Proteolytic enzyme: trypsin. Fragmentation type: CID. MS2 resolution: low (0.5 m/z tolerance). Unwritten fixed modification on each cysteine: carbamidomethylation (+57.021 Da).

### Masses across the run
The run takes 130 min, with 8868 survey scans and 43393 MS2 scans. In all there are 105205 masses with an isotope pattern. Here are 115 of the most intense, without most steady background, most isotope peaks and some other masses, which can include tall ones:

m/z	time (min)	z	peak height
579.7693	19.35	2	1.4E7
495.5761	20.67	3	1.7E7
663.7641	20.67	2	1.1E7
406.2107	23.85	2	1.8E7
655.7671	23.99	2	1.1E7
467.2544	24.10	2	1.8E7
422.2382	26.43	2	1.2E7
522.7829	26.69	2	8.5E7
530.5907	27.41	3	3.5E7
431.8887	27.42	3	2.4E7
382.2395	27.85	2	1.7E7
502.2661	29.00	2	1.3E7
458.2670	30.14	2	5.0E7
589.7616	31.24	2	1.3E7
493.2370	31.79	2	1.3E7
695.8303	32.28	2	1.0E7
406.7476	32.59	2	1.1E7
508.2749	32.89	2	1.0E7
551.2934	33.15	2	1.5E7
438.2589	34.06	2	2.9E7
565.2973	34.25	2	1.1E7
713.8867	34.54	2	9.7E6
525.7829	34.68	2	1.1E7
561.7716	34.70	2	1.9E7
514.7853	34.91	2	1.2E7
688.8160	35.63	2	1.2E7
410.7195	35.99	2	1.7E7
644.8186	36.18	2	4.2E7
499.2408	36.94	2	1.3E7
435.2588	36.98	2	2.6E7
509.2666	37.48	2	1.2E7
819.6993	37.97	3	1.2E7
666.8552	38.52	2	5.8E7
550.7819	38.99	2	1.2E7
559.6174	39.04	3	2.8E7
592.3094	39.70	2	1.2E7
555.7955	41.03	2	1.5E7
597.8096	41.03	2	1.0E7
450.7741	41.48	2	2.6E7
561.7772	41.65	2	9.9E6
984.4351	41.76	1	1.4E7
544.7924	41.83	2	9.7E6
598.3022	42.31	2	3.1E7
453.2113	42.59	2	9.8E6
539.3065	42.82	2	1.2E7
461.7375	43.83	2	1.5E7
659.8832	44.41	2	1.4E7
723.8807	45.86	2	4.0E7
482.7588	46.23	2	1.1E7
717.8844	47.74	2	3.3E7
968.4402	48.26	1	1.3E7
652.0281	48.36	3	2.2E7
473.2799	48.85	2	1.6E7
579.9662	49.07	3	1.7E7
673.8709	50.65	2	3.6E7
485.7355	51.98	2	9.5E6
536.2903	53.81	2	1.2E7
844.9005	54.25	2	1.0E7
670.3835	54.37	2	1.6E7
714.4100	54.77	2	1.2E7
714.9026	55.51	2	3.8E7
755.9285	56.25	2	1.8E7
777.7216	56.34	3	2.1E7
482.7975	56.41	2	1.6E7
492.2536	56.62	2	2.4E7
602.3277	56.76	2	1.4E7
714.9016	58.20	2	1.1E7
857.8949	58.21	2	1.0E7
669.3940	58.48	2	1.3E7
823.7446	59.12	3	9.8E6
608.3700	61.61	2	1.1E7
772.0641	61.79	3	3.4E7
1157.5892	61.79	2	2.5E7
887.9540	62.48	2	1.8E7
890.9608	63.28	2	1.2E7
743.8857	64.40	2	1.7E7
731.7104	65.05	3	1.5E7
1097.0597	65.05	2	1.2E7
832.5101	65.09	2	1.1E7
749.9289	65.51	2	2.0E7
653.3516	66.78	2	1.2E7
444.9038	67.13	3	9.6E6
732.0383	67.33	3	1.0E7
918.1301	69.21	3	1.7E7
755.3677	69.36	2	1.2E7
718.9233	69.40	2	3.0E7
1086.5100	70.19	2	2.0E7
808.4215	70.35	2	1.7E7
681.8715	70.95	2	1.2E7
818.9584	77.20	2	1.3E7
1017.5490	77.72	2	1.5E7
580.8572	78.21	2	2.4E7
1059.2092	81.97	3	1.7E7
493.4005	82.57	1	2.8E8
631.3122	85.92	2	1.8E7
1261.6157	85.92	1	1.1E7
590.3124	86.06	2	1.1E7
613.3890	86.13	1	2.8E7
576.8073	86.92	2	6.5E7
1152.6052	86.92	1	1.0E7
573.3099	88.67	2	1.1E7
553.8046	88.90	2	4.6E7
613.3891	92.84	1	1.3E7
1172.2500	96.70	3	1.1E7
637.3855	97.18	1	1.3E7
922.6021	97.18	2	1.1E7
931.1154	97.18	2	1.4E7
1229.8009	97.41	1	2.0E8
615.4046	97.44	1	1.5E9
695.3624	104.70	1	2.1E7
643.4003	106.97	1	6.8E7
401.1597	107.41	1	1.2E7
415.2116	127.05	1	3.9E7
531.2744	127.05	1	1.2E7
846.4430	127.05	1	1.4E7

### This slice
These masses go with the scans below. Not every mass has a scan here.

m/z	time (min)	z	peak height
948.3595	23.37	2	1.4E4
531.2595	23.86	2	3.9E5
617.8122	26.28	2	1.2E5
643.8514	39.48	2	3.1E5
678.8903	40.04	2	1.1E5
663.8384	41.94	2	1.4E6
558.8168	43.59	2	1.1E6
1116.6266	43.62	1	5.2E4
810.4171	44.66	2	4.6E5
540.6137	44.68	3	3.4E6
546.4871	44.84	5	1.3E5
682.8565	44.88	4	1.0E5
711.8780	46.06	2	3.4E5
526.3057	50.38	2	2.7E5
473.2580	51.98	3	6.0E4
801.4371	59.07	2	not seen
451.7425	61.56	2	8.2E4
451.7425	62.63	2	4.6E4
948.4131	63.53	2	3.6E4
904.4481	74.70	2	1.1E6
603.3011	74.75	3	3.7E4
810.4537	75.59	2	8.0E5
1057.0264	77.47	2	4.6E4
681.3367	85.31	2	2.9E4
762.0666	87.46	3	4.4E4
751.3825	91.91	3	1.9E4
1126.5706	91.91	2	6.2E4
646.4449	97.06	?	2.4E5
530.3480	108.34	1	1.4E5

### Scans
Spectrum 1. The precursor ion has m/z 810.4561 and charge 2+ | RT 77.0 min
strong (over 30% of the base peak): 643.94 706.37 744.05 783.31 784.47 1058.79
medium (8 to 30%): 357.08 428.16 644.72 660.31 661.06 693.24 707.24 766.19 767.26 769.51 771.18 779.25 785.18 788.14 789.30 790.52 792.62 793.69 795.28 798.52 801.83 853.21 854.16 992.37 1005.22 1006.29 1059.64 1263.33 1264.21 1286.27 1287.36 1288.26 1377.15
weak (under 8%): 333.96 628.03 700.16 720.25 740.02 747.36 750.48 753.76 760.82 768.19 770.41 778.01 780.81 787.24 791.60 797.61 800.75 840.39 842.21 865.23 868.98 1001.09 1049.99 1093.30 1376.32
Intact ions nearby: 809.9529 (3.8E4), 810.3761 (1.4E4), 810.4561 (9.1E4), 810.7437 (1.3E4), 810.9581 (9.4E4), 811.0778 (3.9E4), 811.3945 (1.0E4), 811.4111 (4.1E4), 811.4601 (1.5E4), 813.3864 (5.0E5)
Annotation: 357.08 -> y3 | 428.16 -> y4 | 628.03 -> y6 | 842.21 -> y8 | 1005.22 -> y9 | 1286.27 -> y12 | 643.94 -> y12++ | 693.24 -> y13++ | 333.96 -> b3 | 778.01 -> b7 | 992.37 -> b9 | 1093.30 -> b10 | 1263.33 -> b12 | 1376.32 -> b13 | 865.23 -> a8 | 1264.21 -> b12 isotope | 1287.36 -> y12 isotope | 1377.15 -> b13 isotope
Putative IDs: {"SFVPAIYDVTVAIPK": "99%"}

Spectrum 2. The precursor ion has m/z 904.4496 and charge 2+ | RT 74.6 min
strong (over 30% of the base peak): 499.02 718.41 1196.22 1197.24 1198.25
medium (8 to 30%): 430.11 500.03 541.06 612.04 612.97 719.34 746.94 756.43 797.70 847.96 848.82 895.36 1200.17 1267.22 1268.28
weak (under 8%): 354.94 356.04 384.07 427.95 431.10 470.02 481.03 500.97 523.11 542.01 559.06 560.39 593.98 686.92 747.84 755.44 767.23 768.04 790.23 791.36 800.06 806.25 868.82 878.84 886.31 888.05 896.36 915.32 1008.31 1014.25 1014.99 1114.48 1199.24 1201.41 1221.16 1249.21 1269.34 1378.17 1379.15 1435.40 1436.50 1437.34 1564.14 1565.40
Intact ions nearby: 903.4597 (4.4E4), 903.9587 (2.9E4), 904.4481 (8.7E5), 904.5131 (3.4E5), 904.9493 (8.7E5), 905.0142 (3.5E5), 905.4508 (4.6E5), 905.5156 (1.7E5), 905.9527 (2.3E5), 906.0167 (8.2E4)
Annotation: 430.11 -> y3 | 559.06 -> y4 | 1196.22 -> y10 | 1267.22 -> y11 | 718.41 -> y13++ | 746.94 -> y14++ | 790.23 -> y15++ | 847.96 -> y16++ | 470.02 -> b5 | 541.06 -> b6 | 612.04 -> b7 | 767.23 -> y6-H2O | 354.94 -> b4-H2O | 523.11 -> b6-H2O | 593.98 -> b7-H2O | 806.25 -> b9-NH3 | 895.36 -> precursor-H2O++ | 431.10 -> y3 isotope | 612.97 -> b7 isotope | 1197.24 -> y10 isotope | 1268.28 -> y11 isotope
Putative IDs: {"[Acetyl]-ADSGPAAPNAELLEWPK": "99%"}

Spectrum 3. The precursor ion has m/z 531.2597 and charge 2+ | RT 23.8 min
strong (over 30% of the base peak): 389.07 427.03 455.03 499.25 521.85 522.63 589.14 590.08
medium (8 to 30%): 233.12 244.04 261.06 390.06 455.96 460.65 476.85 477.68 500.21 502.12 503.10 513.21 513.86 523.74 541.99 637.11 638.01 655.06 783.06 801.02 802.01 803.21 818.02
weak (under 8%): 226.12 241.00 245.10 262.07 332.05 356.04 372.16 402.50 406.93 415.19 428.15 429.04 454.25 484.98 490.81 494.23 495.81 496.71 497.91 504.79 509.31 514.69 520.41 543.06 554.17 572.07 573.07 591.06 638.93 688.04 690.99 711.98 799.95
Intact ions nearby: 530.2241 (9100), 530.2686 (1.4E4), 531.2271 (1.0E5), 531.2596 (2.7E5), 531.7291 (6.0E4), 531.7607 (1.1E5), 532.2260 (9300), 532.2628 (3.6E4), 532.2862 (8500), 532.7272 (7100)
Annotation: 261.06 -> y2 | 332.05 -> y3 | 389.07 -> y4 | 502.12 -> y5 | 589.14 -> y6 | 244.04 -> y2-NH3 | 241.00 -> b2-H2O | 356.04 -> b3-H2O | 455.03 -> b4-H2O | 541.99 -> b5-H2O | 655.06 -> b6-H2O | 521.85 -> precursor-H2O++ | 390.06 -> y4 isotope | 455.96 -> b4-H2O isotope | 503.10 -> y5 isotope | 543.06 -> b5-H2O isotope | 590.08 -> y6 isotope
Putative IDs: {"EEDVSLGANK": "99%"}

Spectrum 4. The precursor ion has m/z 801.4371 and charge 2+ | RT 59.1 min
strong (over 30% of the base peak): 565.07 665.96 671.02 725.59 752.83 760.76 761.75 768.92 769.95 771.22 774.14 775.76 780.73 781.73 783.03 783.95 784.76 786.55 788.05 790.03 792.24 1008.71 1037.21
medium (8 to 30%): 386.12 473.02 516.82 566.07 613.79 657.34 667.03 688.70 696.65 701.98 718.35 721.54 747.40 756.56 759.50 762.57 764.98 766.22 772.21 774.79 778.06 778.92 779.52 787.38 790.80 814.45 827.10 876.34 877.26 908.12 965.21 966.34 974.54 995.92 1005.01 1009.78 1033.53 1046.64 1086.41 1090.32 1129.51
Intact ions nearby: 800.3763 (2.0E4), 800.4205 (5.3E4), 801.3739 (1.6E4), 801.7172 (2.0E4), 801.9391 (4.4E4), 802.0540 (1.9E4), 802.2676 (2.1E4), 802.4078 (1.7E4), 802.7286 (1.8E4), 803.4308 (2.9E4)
Annotation: none made
Putative IDs: unassigned

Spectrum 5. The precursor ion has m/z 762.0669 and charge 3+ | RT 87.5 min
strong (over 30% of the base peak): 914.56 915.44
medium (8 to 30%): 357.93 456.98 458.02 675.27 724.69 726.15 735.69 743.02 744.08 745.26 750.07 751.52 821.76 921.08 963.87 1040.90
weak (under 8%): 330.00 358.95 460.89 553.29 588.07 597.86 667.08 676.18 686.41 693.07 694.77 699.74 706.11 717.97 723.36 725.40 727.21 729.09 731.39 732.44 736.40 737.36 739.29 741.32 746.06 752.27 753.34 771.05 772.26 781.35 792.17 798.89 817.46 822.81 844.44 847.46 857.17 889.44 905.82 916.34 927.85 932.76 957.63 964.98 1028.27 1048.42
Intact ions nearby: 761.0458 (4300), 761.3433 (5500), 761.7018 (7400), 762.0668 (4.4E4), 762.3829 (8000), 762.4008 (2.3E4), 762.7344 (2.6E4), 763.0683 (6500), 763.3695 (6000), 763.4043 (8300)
Annotation: none made
Putative IDs: not identified

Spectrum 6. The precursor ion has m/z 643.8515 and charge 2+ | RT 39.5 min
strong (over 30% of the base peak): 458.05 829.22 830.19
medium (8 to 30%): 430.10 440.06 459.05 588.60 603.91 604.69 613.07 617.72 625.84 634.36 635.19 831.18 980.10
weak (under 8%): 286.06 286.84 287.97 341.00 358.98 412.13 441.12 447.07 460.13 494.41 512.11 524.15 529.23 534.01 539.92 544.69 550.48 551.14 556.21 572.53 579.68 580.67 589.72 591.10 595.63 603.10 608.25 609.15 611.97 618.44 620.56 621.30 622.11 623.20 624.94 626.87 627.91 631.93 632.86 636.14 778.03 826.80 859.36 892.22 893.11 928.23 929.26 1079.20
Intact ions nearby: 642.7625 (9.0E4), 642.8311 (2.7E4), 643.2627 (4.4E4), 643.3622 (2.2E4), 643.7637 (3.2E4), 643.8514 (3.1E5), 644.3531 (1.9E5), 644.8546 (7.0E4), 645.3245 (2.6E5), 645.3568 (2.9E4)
Annotation: 829.22 -> y8 | 928.23 -> y9 | 287.97 -> b3 | 358.98 -> b4 | 458.05 -> b5 | 341.00 -> b4-H2O | 440.06 -> b5-H2O | 430.10 -> a5 | 441.12 -> b5-H2O isotope | 459.05 -> b5 isotope | 830.19 -> y8 isotope
Putative IDs: {"GETAVPSQLGLSK": "85%", "other": "15%"}

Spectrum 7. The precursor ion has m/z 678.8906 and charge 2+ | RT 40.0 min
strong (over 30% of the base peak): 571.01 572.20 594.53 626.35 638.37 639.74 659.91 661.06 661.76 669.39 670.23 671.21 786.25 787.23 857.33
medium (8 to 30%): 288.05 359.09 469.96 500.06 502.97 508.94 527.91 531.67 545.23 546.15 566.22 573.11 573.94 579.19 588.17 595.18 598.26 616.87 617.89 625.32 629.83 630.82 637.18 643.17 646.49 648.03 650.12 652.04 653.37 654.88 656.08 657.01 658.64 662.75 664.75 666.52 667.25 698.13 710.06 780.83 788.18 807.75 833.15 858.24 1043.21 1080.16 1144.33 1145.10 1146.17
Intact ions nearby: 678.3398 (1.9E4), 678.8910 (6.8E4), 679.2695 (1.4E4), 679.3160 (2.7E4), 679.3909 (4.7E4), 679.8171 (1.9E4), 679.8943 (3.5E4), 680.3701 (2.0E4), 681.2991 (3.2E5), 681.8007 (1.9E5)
Annotation: 786.25 -> y8 | 857.33 -> y9 | 1043.21 -> y11 | 1144.33 -> y12 | 500.06 -> b5 | 571.01 -> b6 | 650.12 -> b7-H2O | 669.39 -> precursor-H2O++ | 787.23 -> y8 isotope | 858.24 -> y9 isotope
Putative IDs: {"IVTDAAPATVGTLK": "85%", "other": "15%"}

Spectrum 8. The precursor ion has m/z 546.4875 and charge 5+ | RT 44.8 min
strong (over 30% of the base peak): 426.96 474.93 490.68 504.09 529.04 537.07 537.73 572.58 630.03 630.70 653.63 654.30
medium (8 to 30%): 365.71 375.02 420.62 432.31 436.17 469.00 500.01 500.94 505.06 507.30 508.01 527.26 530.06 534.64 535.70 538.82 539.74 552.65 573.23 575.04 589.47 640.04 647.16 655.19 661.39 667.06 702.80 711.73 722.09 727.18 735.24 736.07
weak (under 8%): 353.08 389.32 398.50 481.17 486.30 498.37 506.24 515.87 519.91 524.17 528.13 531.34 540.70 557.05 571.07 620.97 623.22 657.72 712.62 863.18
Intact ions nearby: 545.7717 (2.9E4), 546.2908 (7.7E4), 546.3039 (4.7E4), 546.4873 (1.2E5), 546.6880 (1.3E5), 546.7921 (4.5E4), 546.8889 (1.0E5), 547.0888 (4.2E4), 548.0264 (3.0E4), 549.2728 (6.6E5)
Annotation: 573.23 -> y10++ | 630.70 -> y11++ | 490.68 -> b5 | 589.47 -> b6 | 702.80 -> b7 | 420.62 -> b8++ | 654.30 -> b13++
Putative IDs: {"LPAAHVIHTVGPIYDGDKNPEESLR": "99%"}

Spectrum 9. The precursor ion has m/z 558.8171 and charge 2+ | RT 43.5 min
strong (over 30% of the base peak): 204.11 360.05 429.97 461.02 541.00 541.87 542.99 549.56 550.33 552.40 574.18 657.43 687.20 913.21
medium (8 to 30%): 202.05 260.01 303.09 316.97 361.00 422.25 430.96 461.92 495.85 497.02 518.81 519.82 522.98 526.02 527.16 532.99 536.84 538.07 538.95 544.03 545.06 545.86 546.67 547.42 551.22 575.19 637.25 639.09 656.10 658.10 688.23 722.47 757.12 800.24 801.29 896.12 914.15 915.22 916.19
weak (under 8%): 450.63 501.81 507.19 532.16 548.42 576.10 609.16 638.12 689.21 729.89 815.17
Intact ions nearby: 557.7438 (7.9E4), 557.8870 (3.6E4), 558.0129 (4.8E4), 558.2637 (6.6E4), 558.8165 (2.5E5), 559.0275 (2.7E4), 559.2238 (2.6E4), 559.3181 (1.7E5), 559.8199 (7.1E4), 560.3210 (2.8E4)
Annotation: 204.11 -> y2 | 303.09 -> y3 | 360.05 -> y4 | 461.02 -> y5 | 574.18 -> y6 | 687.20 -> y7 | 800.24 -> y8 | 915.22 -> y9 | 501.81 -> y10++ | 202.05 -> b2 | 316.97 -> b3 | 429.97 -> b4 | 542.99 -> b5 | 656.10 -> b6 | 757.12 -> b7 | 913.21 -> b9 | 526.02 -> b5-NH3 | 639.09 -> b6-NH3 | 549.56 -> precursor-H2O++ | 361.00 -> y4 isotope | 461.92 -> y5 isotope | 544.03 -> b5 isotope | 575.19 -> y6 isotope | 688.23 -> y7 isotope | 801.29 -> y8 isotope | 914.15 -> b9 isotope | 916.19 -> y9 isotope
Putative IDs: {"NSDLILTGVGK": "99%"}

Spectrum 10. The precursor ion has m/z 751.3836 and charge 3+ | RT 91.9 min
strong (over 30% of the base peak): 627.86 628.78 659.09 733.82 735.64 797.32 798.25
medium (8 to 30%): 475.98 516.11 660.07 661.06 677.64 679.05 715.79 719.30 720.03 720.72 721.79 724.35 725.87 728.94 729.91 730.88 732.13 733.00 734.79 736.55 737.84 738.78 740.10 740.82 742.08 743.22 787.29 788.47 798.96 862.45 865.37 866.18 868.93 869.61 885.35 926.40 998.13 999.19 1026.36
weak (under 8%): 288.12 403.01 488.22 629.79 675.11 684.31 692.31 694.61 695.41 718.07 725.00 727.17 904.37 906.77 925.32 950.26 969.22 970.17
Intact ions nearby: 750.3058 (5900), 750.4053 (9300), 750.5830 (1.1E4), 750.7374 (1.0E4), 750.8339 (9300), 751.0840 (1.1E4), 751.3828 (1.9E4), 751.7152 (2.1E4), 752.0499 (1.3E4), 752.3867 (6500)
Annotation: 288.12 -> y2 | 403.01 -> y3 | 516.11 -> y4 | 679.05 -> y5 | 865.37 -> y6 | 627.86 -> y9++ | 692.31 -> y10++ | 797.32 -> y12++ | 659.09 -> b6 | 998.13 -> b9 | 787.29 -> b13++ | 868.93 -> b14++ | 925.32 -> b15++ | 660.07 -> b6 isotope
Putative IDs: {"ILDM[Oxidation]GLPLEPYEWYLDLR": "90%"}

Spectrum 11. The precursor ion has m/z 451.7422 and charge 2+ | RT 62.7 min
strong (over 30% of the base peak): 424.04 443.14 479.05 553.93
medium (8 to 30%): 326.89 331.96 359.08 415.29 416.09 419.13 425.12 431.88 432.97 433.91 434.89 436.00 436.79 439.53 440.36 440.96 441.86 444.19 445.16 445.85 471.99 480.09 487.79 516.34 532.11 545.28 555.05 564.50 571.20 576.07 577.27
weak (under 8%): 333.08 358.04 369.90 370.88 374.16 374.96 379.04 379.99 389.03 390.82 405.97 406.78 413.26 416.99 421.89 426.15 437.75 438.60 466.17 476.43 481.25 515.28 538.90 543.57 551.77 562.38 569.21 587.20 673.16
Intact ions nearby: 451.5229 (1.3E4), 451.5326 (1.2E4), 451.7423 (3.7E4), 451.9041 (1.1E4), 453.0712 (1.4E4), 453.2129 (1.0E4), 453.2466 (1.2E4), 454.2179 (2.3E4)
Annotation: 326.89 -> y3 | 424.04 -> y4 | 571.20 -> y5 | 331.96 -> b3 | 479.05 -> b4 | 576.07 -> b5 | 673.16 -> b6 | 425.12 -> y4 isotope | 480.09 -> b4 isotope
Putative IDs: {"AIFFPPPN": "85%", "other": "15%"}

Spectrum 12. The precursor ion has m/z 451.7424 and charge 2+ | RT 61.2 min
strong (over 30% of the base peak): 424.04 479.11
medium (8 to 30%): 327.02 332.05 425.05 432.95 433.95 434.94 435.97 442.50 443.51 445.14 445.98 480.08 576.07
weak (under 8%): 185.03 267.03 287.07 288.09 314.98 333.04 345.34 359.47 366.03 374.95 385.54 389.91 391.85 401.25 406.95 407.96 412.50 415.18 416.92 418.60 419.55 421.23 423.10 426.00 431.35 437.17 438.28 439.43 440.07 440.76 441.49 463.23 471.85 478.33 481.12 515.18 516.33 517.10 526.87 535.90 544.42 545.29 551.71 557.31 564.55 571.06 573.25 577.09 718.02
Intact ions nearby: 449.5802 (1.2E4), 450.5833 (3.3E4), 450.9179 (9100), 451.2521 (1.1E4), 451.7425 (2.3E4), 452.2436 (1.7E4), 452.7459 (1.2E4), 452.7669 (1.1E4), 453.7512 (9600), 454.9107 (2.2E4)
The same precursor as scan 11, but 2 min earlier. Recurring here: that scan's b3, b4, b5, y3, y4 and y5.
Annotation: 327.02 -> y3 | 424.04 -> y4 | 571.06 -> y5 | 185.03 -> b2 | 332.05 -> b3 | 479.11 -> b4 | 576.07 -> b5 | 442.50 -> precursor-H2O++ | 425.05 -> y4 isotope | 480.08 -> b4 isotope | 577.09 -> b5 isotope
Putative IDs: {"AIFFPPPN": "85%", "other": "15%"}

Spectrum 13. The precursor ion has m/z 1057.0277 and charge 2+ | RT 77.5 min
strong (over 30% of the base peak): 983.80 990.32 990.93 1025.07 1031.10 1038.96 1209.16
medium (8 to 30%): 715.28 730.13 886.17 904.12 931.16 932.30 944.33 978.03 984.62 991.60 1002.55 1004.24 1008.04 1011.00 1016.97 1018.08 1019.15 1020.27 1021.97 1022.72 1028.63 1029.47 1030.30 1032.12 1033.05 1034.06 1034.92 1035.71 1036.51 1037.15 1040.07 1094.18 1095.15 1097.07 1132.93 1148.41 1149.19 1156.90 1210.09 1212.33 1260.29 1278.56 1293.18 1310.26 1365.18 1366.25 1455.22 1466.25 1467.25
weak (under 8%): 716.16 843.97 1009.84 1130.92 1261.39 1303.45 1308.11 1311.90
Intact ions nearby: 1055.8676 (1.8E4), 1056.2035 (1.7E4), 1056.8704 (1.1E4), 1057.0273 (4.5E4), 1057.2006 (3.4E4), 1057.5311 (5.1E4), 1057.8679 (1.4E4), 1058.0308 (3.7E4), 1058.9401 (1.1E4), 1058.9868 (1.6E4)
Annotation: 843.97 -> y8 | 931.16 -> y9 | 1094.18 -> y10 | 1209.16 -> y11 | 1365.18 -> y13 | 1466.25 -> y14 | 904.12 -> b9 | 1019.15 -> b10 | 1455.22 -> b14 | 730.13 -> b7-H2O | 886.17 -> b9-H2O | 932.30 -> y9 isotope | 1020.27 -> b10 isotope | 1095.15 -> y10 isotope | 1210.09 -> y11 isotope | 1467.25 -> y14 isotope
Putative IDs: {"LGFTDLTGVDYSEGAIDLAR": "90%"}

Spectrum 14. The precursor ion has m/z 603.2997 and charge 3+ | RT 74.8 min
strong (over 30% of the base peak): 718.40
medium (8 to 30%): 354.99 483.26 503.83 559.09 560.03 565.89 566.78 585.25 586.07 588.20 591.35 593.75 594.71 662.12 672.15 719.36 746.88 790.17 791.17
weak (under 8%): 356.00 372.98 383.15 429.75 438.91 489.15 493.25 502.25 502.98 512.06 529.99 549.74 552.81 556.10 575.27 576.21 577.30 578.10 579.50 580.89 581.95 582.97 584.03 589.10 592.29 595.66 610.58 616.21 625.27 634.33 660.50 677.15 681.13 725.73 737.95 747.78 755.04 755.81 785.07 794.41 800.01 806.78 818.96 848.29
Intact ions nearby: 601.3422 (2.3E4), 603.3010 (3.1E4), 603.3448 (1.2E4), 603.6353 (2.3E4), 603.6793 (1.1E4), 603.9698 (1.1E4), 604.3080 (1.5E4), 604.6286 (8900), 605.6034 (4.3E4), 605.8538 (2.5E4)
Same neutral mass as scan 2, at another charge and at about the same time. Recurring here: scan 2's y4, y13++ and y14++.
Annotation: 559.09 -> y4 | 672.15 -> y5 | 718.40 -> y13++ | 746.88 -> y14++ | 560.03 -> b12-H2O++ | 354.99 -> b4-H2O or b8++
Putative IDs: {"[Acetyl]-ADSGPAAPNAELLEWPK": "95%"}

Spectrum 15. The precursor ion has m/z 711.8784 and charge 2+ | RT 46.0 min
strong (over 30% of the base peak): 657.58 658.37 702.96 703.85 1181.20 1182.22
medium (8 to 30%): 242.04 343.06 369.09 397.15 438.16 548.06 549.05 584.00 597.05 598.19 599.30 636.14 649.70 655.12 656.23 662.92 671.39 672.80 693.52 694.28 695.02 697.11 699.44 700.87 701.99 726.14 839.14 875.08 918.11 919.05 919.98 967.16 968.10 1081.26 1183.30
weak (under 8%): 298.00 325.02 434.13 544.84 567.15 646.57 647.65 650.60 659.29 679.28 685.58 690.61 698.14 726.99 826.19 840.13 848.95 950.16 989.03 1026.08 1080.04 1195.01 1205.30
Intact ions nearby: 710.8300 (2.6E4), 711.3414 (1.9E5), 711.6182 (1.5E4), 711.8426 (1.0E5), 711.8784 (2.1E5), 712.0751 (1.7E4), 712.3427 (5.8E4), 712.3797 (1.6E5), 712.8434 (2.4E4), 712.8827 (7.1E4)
Annotation: 434.13 -> y4 | 597.05 -> y5 | 726.14 -> y6 | 839.14 -> y7 | 967.16 -> y8 | 1181.20 -> y10 | 655.12 -> y11++ | 242.04 -> b2 | 343.06 -> b3 | 584.00 -> b5 | 697.11 -> b6 | 826.19 -> b7 | 1205.30 -> b10 | 950.16 -> y8-NH3 | 325.02 -> b3-H2O | 438.16 -> b4-H2O | 567.15 -> b5-NH3 | 679.28 -> b6-H2O | 702.96 -> precursor-H2O++ | 698.14 -> b6 isotope | 726.99 -> y6 isotope | 840.13 -> y7 isotope | 968.10 -> y8 isotope | 1182.22 -> y10 isotope
Putative IDs: {"IQTIQLEYTDAK": "99%"}

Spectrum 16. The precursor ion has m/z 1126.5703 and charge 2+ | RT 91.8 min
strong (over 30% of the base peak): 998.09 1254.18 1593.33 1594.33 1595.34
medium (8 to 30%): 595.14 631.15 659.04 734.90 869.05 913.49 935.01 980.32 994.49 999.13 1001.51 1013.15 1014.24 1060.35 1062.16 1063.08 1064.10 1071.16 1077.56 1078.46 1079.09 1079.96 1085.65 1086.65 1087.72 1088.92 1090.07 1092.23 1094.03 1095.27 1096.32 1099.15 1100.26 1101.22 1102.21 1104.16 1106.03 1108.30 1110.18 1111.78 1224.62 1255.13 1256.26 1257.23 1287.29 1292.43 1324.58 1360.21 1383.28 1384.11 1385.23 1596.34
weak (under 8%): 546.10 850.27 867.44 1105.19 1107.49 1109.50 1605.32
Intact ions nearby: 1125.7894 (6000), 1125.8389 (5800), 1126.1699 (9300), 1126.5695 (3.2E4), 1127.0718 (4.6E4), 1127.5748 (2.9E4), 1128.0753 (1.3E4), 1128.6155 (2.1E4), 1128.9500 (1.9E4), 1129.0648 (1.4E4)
Annotation: 1254.18 -> y9 | 1383.28 -> y10 | 1593.33 -> y12 | 1013.15 -> y16++ | 546.10 -> b5 | 659.04 -> b6 | 869.05 -> b8 | 998.09 -> b9 | 1095.27 -> b10 | 999.13 -> b9 isotope | 1096.32 -> b10 isotope | 1255.13 -> y9 isotope | 1384.11 -> y10 isotope | 1594.33 -> y12 isotope
Putative IDs: {"ILDM[Oxidation]GLPLEPYEWYLDLR": "90%"}

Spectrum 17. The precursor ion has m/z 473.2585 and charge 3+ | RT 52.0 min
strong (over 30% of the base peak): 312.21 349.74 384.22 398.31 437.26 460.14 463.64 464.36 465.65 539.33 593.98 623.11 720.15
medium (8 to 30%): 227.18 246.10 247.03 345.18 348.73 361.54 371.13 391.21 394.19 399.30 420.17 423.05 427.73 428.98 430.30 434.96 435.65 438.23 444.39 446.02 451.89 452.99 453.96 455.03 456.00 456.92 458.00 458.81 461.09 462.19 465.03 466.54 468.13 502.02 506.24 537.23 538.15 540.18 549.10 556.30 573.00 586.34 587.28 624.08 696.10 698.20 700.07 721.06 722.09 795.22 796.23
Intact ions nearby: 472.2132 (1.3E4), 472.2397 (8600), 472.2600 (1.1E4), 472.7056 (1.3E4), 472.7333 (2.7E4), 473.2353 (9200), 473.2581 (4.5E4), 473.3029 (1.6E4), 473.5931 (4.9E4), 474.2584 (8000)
Annotation: 246.10 -> y2 | 345.18 -> y3 | 460.14 -> y4 | 312.21 -> y5++ | 348.73 -> b7++ | 398.31 -> b8++ | 537.23 -> b10++ | 461.09 -> y4 isotope
Putative IDs: {"GAHGIIFVYDVAR": "99%"}

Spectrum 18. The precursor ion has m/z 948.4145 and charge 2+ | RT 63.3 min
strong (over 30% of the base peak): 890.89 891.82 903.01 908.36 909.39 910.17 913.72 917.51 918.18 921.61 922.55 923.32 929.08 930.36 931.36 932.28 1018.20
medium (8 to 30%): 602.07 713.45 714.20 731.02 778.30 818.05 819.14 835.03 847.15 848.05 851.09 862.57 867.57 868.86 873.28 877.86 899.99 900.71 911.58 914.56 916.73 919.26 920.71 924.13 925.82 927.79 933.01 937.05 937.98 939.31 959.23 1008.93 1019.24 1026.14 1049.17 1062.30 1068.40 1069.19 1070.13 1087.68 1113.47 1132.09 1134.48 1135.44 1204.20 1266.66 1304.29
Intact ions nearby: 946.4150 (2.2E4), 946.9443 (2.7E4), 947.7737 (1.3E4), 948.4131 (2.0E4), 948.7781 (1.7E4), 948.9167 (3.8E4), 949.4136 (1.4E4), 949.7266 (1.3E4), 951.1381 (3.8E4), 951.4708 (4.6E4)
Annotation: 602.07 -> y6 | 731.02 -> y7 | 818.05 -> y8 | 1018.20 -> y10 | 847.15 -> y16++ | 890.89 -> y17++ | 877.86 -> b8 | 939.31 -> precursor-H2O++ | 1019.24 -> y10 isotope
Putative IDs: {"DSCDDGDLSISEALEAAK": "90%"}

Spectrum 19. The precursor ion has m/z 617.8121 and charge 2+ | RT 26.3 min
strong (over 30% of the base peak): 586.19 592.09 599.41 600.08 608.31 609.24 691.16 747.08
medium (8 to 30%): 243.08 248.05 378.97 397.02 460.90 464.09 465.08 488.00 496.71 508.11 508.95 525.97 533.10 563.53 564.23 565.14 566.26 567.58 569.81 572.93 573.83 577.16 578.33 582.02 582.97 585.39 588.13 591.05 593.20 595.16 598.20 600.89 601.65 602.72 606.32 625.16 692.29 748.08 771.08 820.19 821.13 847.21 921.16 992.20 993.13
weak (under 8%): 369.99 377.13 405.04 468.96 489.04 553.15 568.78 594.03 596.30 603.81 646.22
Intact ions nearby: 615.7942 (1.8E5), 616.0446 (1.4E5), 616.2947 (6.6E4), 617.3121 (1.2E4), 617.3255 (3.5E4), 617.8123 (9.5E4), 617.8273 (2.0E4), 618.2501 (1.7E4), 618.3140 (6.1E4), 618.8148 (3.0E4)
Annotation: 248.05 -> y2 | 377.13 -> y3 | 464.09 -> y4 | 592.09 -> y5 | 691.16 -> y6 | 820.19 -> y7 | 921.16 -> y8 | 992.20 -> y9 | 496.71 -> y9++ | 553.15 -> y10++ | 243.08 -> b2 | 397.02 -> b4-H2O | 625.16 -> b6-H2O | 608.31 -> precursor-H2O++ | 465.08 -> y4 isotope | 692.29 -> y6 isotope
Putative IDs: {"EIATEVQSETK": "99%"}

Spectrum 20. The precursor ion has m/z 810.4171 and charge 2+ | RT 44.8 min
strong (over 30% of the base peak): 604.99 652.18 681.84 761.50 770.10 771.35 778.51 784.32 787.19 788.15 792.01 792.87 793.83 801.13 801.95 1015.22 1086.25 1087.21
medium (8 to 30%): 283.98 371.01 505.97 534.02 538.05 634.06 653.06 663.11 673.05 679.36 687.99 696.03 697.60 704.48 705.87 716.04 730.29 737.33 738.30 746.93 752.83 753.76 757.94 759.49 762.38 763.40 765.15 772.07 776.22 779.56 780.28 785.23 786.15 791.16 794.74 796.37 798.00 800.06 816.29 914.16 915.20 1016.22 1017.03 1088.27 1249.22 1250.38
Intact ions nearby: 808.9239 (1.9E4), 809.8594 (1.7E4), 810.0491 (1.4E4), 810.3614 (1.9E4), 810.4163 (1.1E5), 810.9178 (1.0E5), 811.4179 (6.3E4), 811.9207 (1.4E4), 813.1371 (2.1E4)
Annotation: 283.98 -> y2 | 652.18 -> y6 | 914.16 -> y8 | 1015.22 -> y9 | 1086.25 -> y10 | 1249.22 -> y11 | 681.84 -> y12++ | 730.29 -> y13++ | 371.01 -> b3 | 534.02 -> b4 | 604.99 -> b5 | 705.87 -> b6 | 538.05 -> y5-NH3 | 634.06 -> y6-H2O | 687.99 -> b6-H2O | 787.19 -> b7-H2O | 505.97 -> a4 | 801.13 -> precursor-H2O++ | 653.06 -> y6 isotope | 1016.22 -> y9 isotope | 1250.38 -> y11 isotope
Putative IDs: {"CPLYATVYPTGIHK": "99%"}

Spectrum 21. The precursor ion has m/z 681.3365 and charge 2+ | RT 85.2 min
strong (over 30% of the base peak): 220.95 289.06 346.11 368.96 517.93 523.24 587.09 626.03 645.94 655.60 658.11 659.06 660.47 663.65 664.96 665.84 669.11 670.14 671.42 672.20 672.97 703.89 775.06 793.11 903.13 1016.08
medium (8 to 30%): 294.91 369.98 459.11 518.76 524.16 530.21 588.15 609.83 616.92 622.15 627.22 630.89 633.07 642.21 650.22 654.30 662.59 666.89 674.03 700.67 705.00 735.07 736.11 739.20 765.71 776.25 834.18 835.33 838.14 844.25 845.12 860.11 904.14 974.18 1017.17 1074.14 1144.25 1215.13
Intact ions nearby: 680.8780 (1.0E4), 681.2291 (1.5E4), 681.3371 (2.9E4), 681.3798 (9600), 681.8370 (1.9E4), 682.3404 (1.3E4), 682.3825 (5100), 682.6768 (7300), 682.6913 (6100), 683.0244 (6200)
Annotation: 289.06 -> y3 | 346.11 -> y4 | 459.11 -> y5 | 530.21 -> y6 | 587.09 -> y7 | 860.11 -> y9 | 616.92 -> y11++ | 775.06 -> b5 | 903.13 -> b7 | 1016.08 -> b8 | 1144.25 -> b10 | 672.20 -> precursor-H2O++ | 588.15 -> y7 isotope | 776.25 -> b5 isotope | 904.14 -> b7 isotope | 1017.17 -> b8 isotope
Putative IDs: {"[Acetyl]-SWWWSGAIGAAK": "99%"}

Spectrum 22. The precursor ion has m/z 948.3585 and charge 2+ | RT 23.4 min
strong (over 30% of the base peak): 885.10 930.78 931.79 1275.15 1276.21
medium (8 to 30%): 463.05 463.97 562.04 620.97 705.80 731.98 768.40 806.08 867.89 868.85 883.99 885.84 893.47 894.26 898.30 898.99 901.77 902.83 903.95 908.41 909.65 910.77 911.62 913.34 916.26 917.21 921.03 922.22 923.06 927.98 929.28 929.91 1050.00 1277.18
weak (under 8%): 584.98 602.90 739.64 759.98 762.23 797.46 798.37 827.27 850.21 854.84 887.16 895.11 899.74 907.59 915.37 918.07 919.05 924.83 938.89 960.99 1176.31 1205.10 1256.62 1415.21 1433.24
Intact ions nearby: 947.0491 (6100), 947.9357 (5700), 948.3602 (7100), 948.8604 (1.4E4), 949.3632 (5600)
Annotation: 463.05 -> y4 | 562.04 -> y5 | 806.08 -> y7 | 1050.00 -> y9 | 1275.15 -> y11 | 620.97 -> b6 | 960.99 -> b9 | 1205.10 -> b11 | 1433.24 -> b13 | 602.90 -> b6-H2O | 1415.21 -> b13-H2O
Putative IDs: {"ADDGM[Oxidation]DPQDEDEVDNSK": "99%"}

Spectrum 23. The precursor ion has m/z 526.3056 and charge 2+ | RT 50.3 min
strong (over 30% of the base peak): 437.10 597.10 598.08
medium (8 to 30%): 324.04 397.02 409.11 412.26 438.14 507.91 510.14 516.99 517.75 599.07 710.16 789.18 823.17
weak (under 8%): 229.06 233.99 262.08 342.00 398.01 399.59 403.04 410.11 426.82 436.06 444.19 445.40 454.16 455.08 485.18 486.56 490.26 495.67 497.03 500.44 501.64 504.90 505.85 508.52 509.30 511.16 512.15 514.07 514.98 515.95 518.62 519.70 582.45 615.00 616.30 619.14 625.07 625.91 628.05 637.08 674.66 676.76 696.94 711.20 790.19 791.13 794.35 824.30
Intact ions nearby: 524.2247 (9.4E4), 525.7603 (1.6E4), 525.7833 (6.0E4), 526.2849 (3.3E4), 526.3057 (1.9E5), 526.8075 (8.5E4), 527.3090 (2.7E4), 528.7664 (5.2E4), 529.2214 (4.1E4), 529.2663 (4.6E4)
Annotation: 233.99 -> y2 | 397.02 -> y3 | 510.14 -> y4 | 597.10 -> y5 | 710.16 -> y6 | 823.17 -> y7 | 412.26 -> y7++ | 229.06 -> b2 | 342.00 -> b3 | 324.04 -> b3-H2O | 437.10 -> b4-H2O | 516.99 -> precursor-H2O++ | 398.01 -> y3 isotope | 438.14 -> b4-H2O isotope | 598.08 -> y5 isotope
Putative IDs: {"EVLISLYSK": "75%", "other": "25%"}

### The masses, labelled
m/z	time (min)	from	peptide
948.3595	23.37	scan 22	ADDGM[Oxidation]DPQDEDEVDNSK
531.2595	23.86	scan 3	EEDVSLGANK
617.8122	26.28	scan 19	EIATEVQSETK
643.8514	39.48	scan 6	GETAVPSQLGLSK
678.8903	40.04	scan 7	IVTDAAPATVGTLK
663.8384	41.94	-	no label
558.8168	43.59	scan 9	NSDLILTGVGK
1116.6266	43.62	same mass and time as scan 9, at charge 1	NSDLILTGVGK
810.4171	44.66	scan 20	CPLYATVYPTGIHK
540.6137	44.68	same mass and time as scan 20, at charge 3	CPLYATVYPTGIHK
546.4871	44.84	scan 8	LPAAHVIHTVGPIYDGDKNPEESLR
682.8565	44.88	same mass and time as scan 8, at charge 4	LPAAHVIHTVGPIYDGDKNPEESLR
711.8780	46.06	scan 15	IQTIQLEYTDAK
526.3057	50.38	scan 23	EVLISLYSK (uncertain)
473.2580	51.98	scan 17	GAHGIIFVYDVAR
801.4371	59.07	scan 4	no label
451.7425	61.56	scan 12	AIFFPPPN
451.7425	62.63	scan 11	AIFFPPPN
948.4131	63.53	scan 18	DSCDDGDLSISEALEAAK
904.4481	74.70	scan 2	[Acetyl]-ADSGPAAPNAELLEWPK
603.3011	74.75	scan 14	[Acetyl]-ADSGPAAPNAELLEWPK
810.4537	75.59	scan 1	SFVPAIYDVTVAIPK
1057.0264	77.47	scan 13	LGFTDLTGVDYSEGAIDLAR
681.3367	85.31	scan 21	[Acetyl]-SWWWSGAIGAAK
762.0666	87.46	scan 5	no label
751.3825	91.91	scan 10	ILDM[Oxidation]GLPLEPYEWYLDLR
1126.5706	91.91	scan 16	ILDM[Oxidation]GLPLEPYEWYLDLR
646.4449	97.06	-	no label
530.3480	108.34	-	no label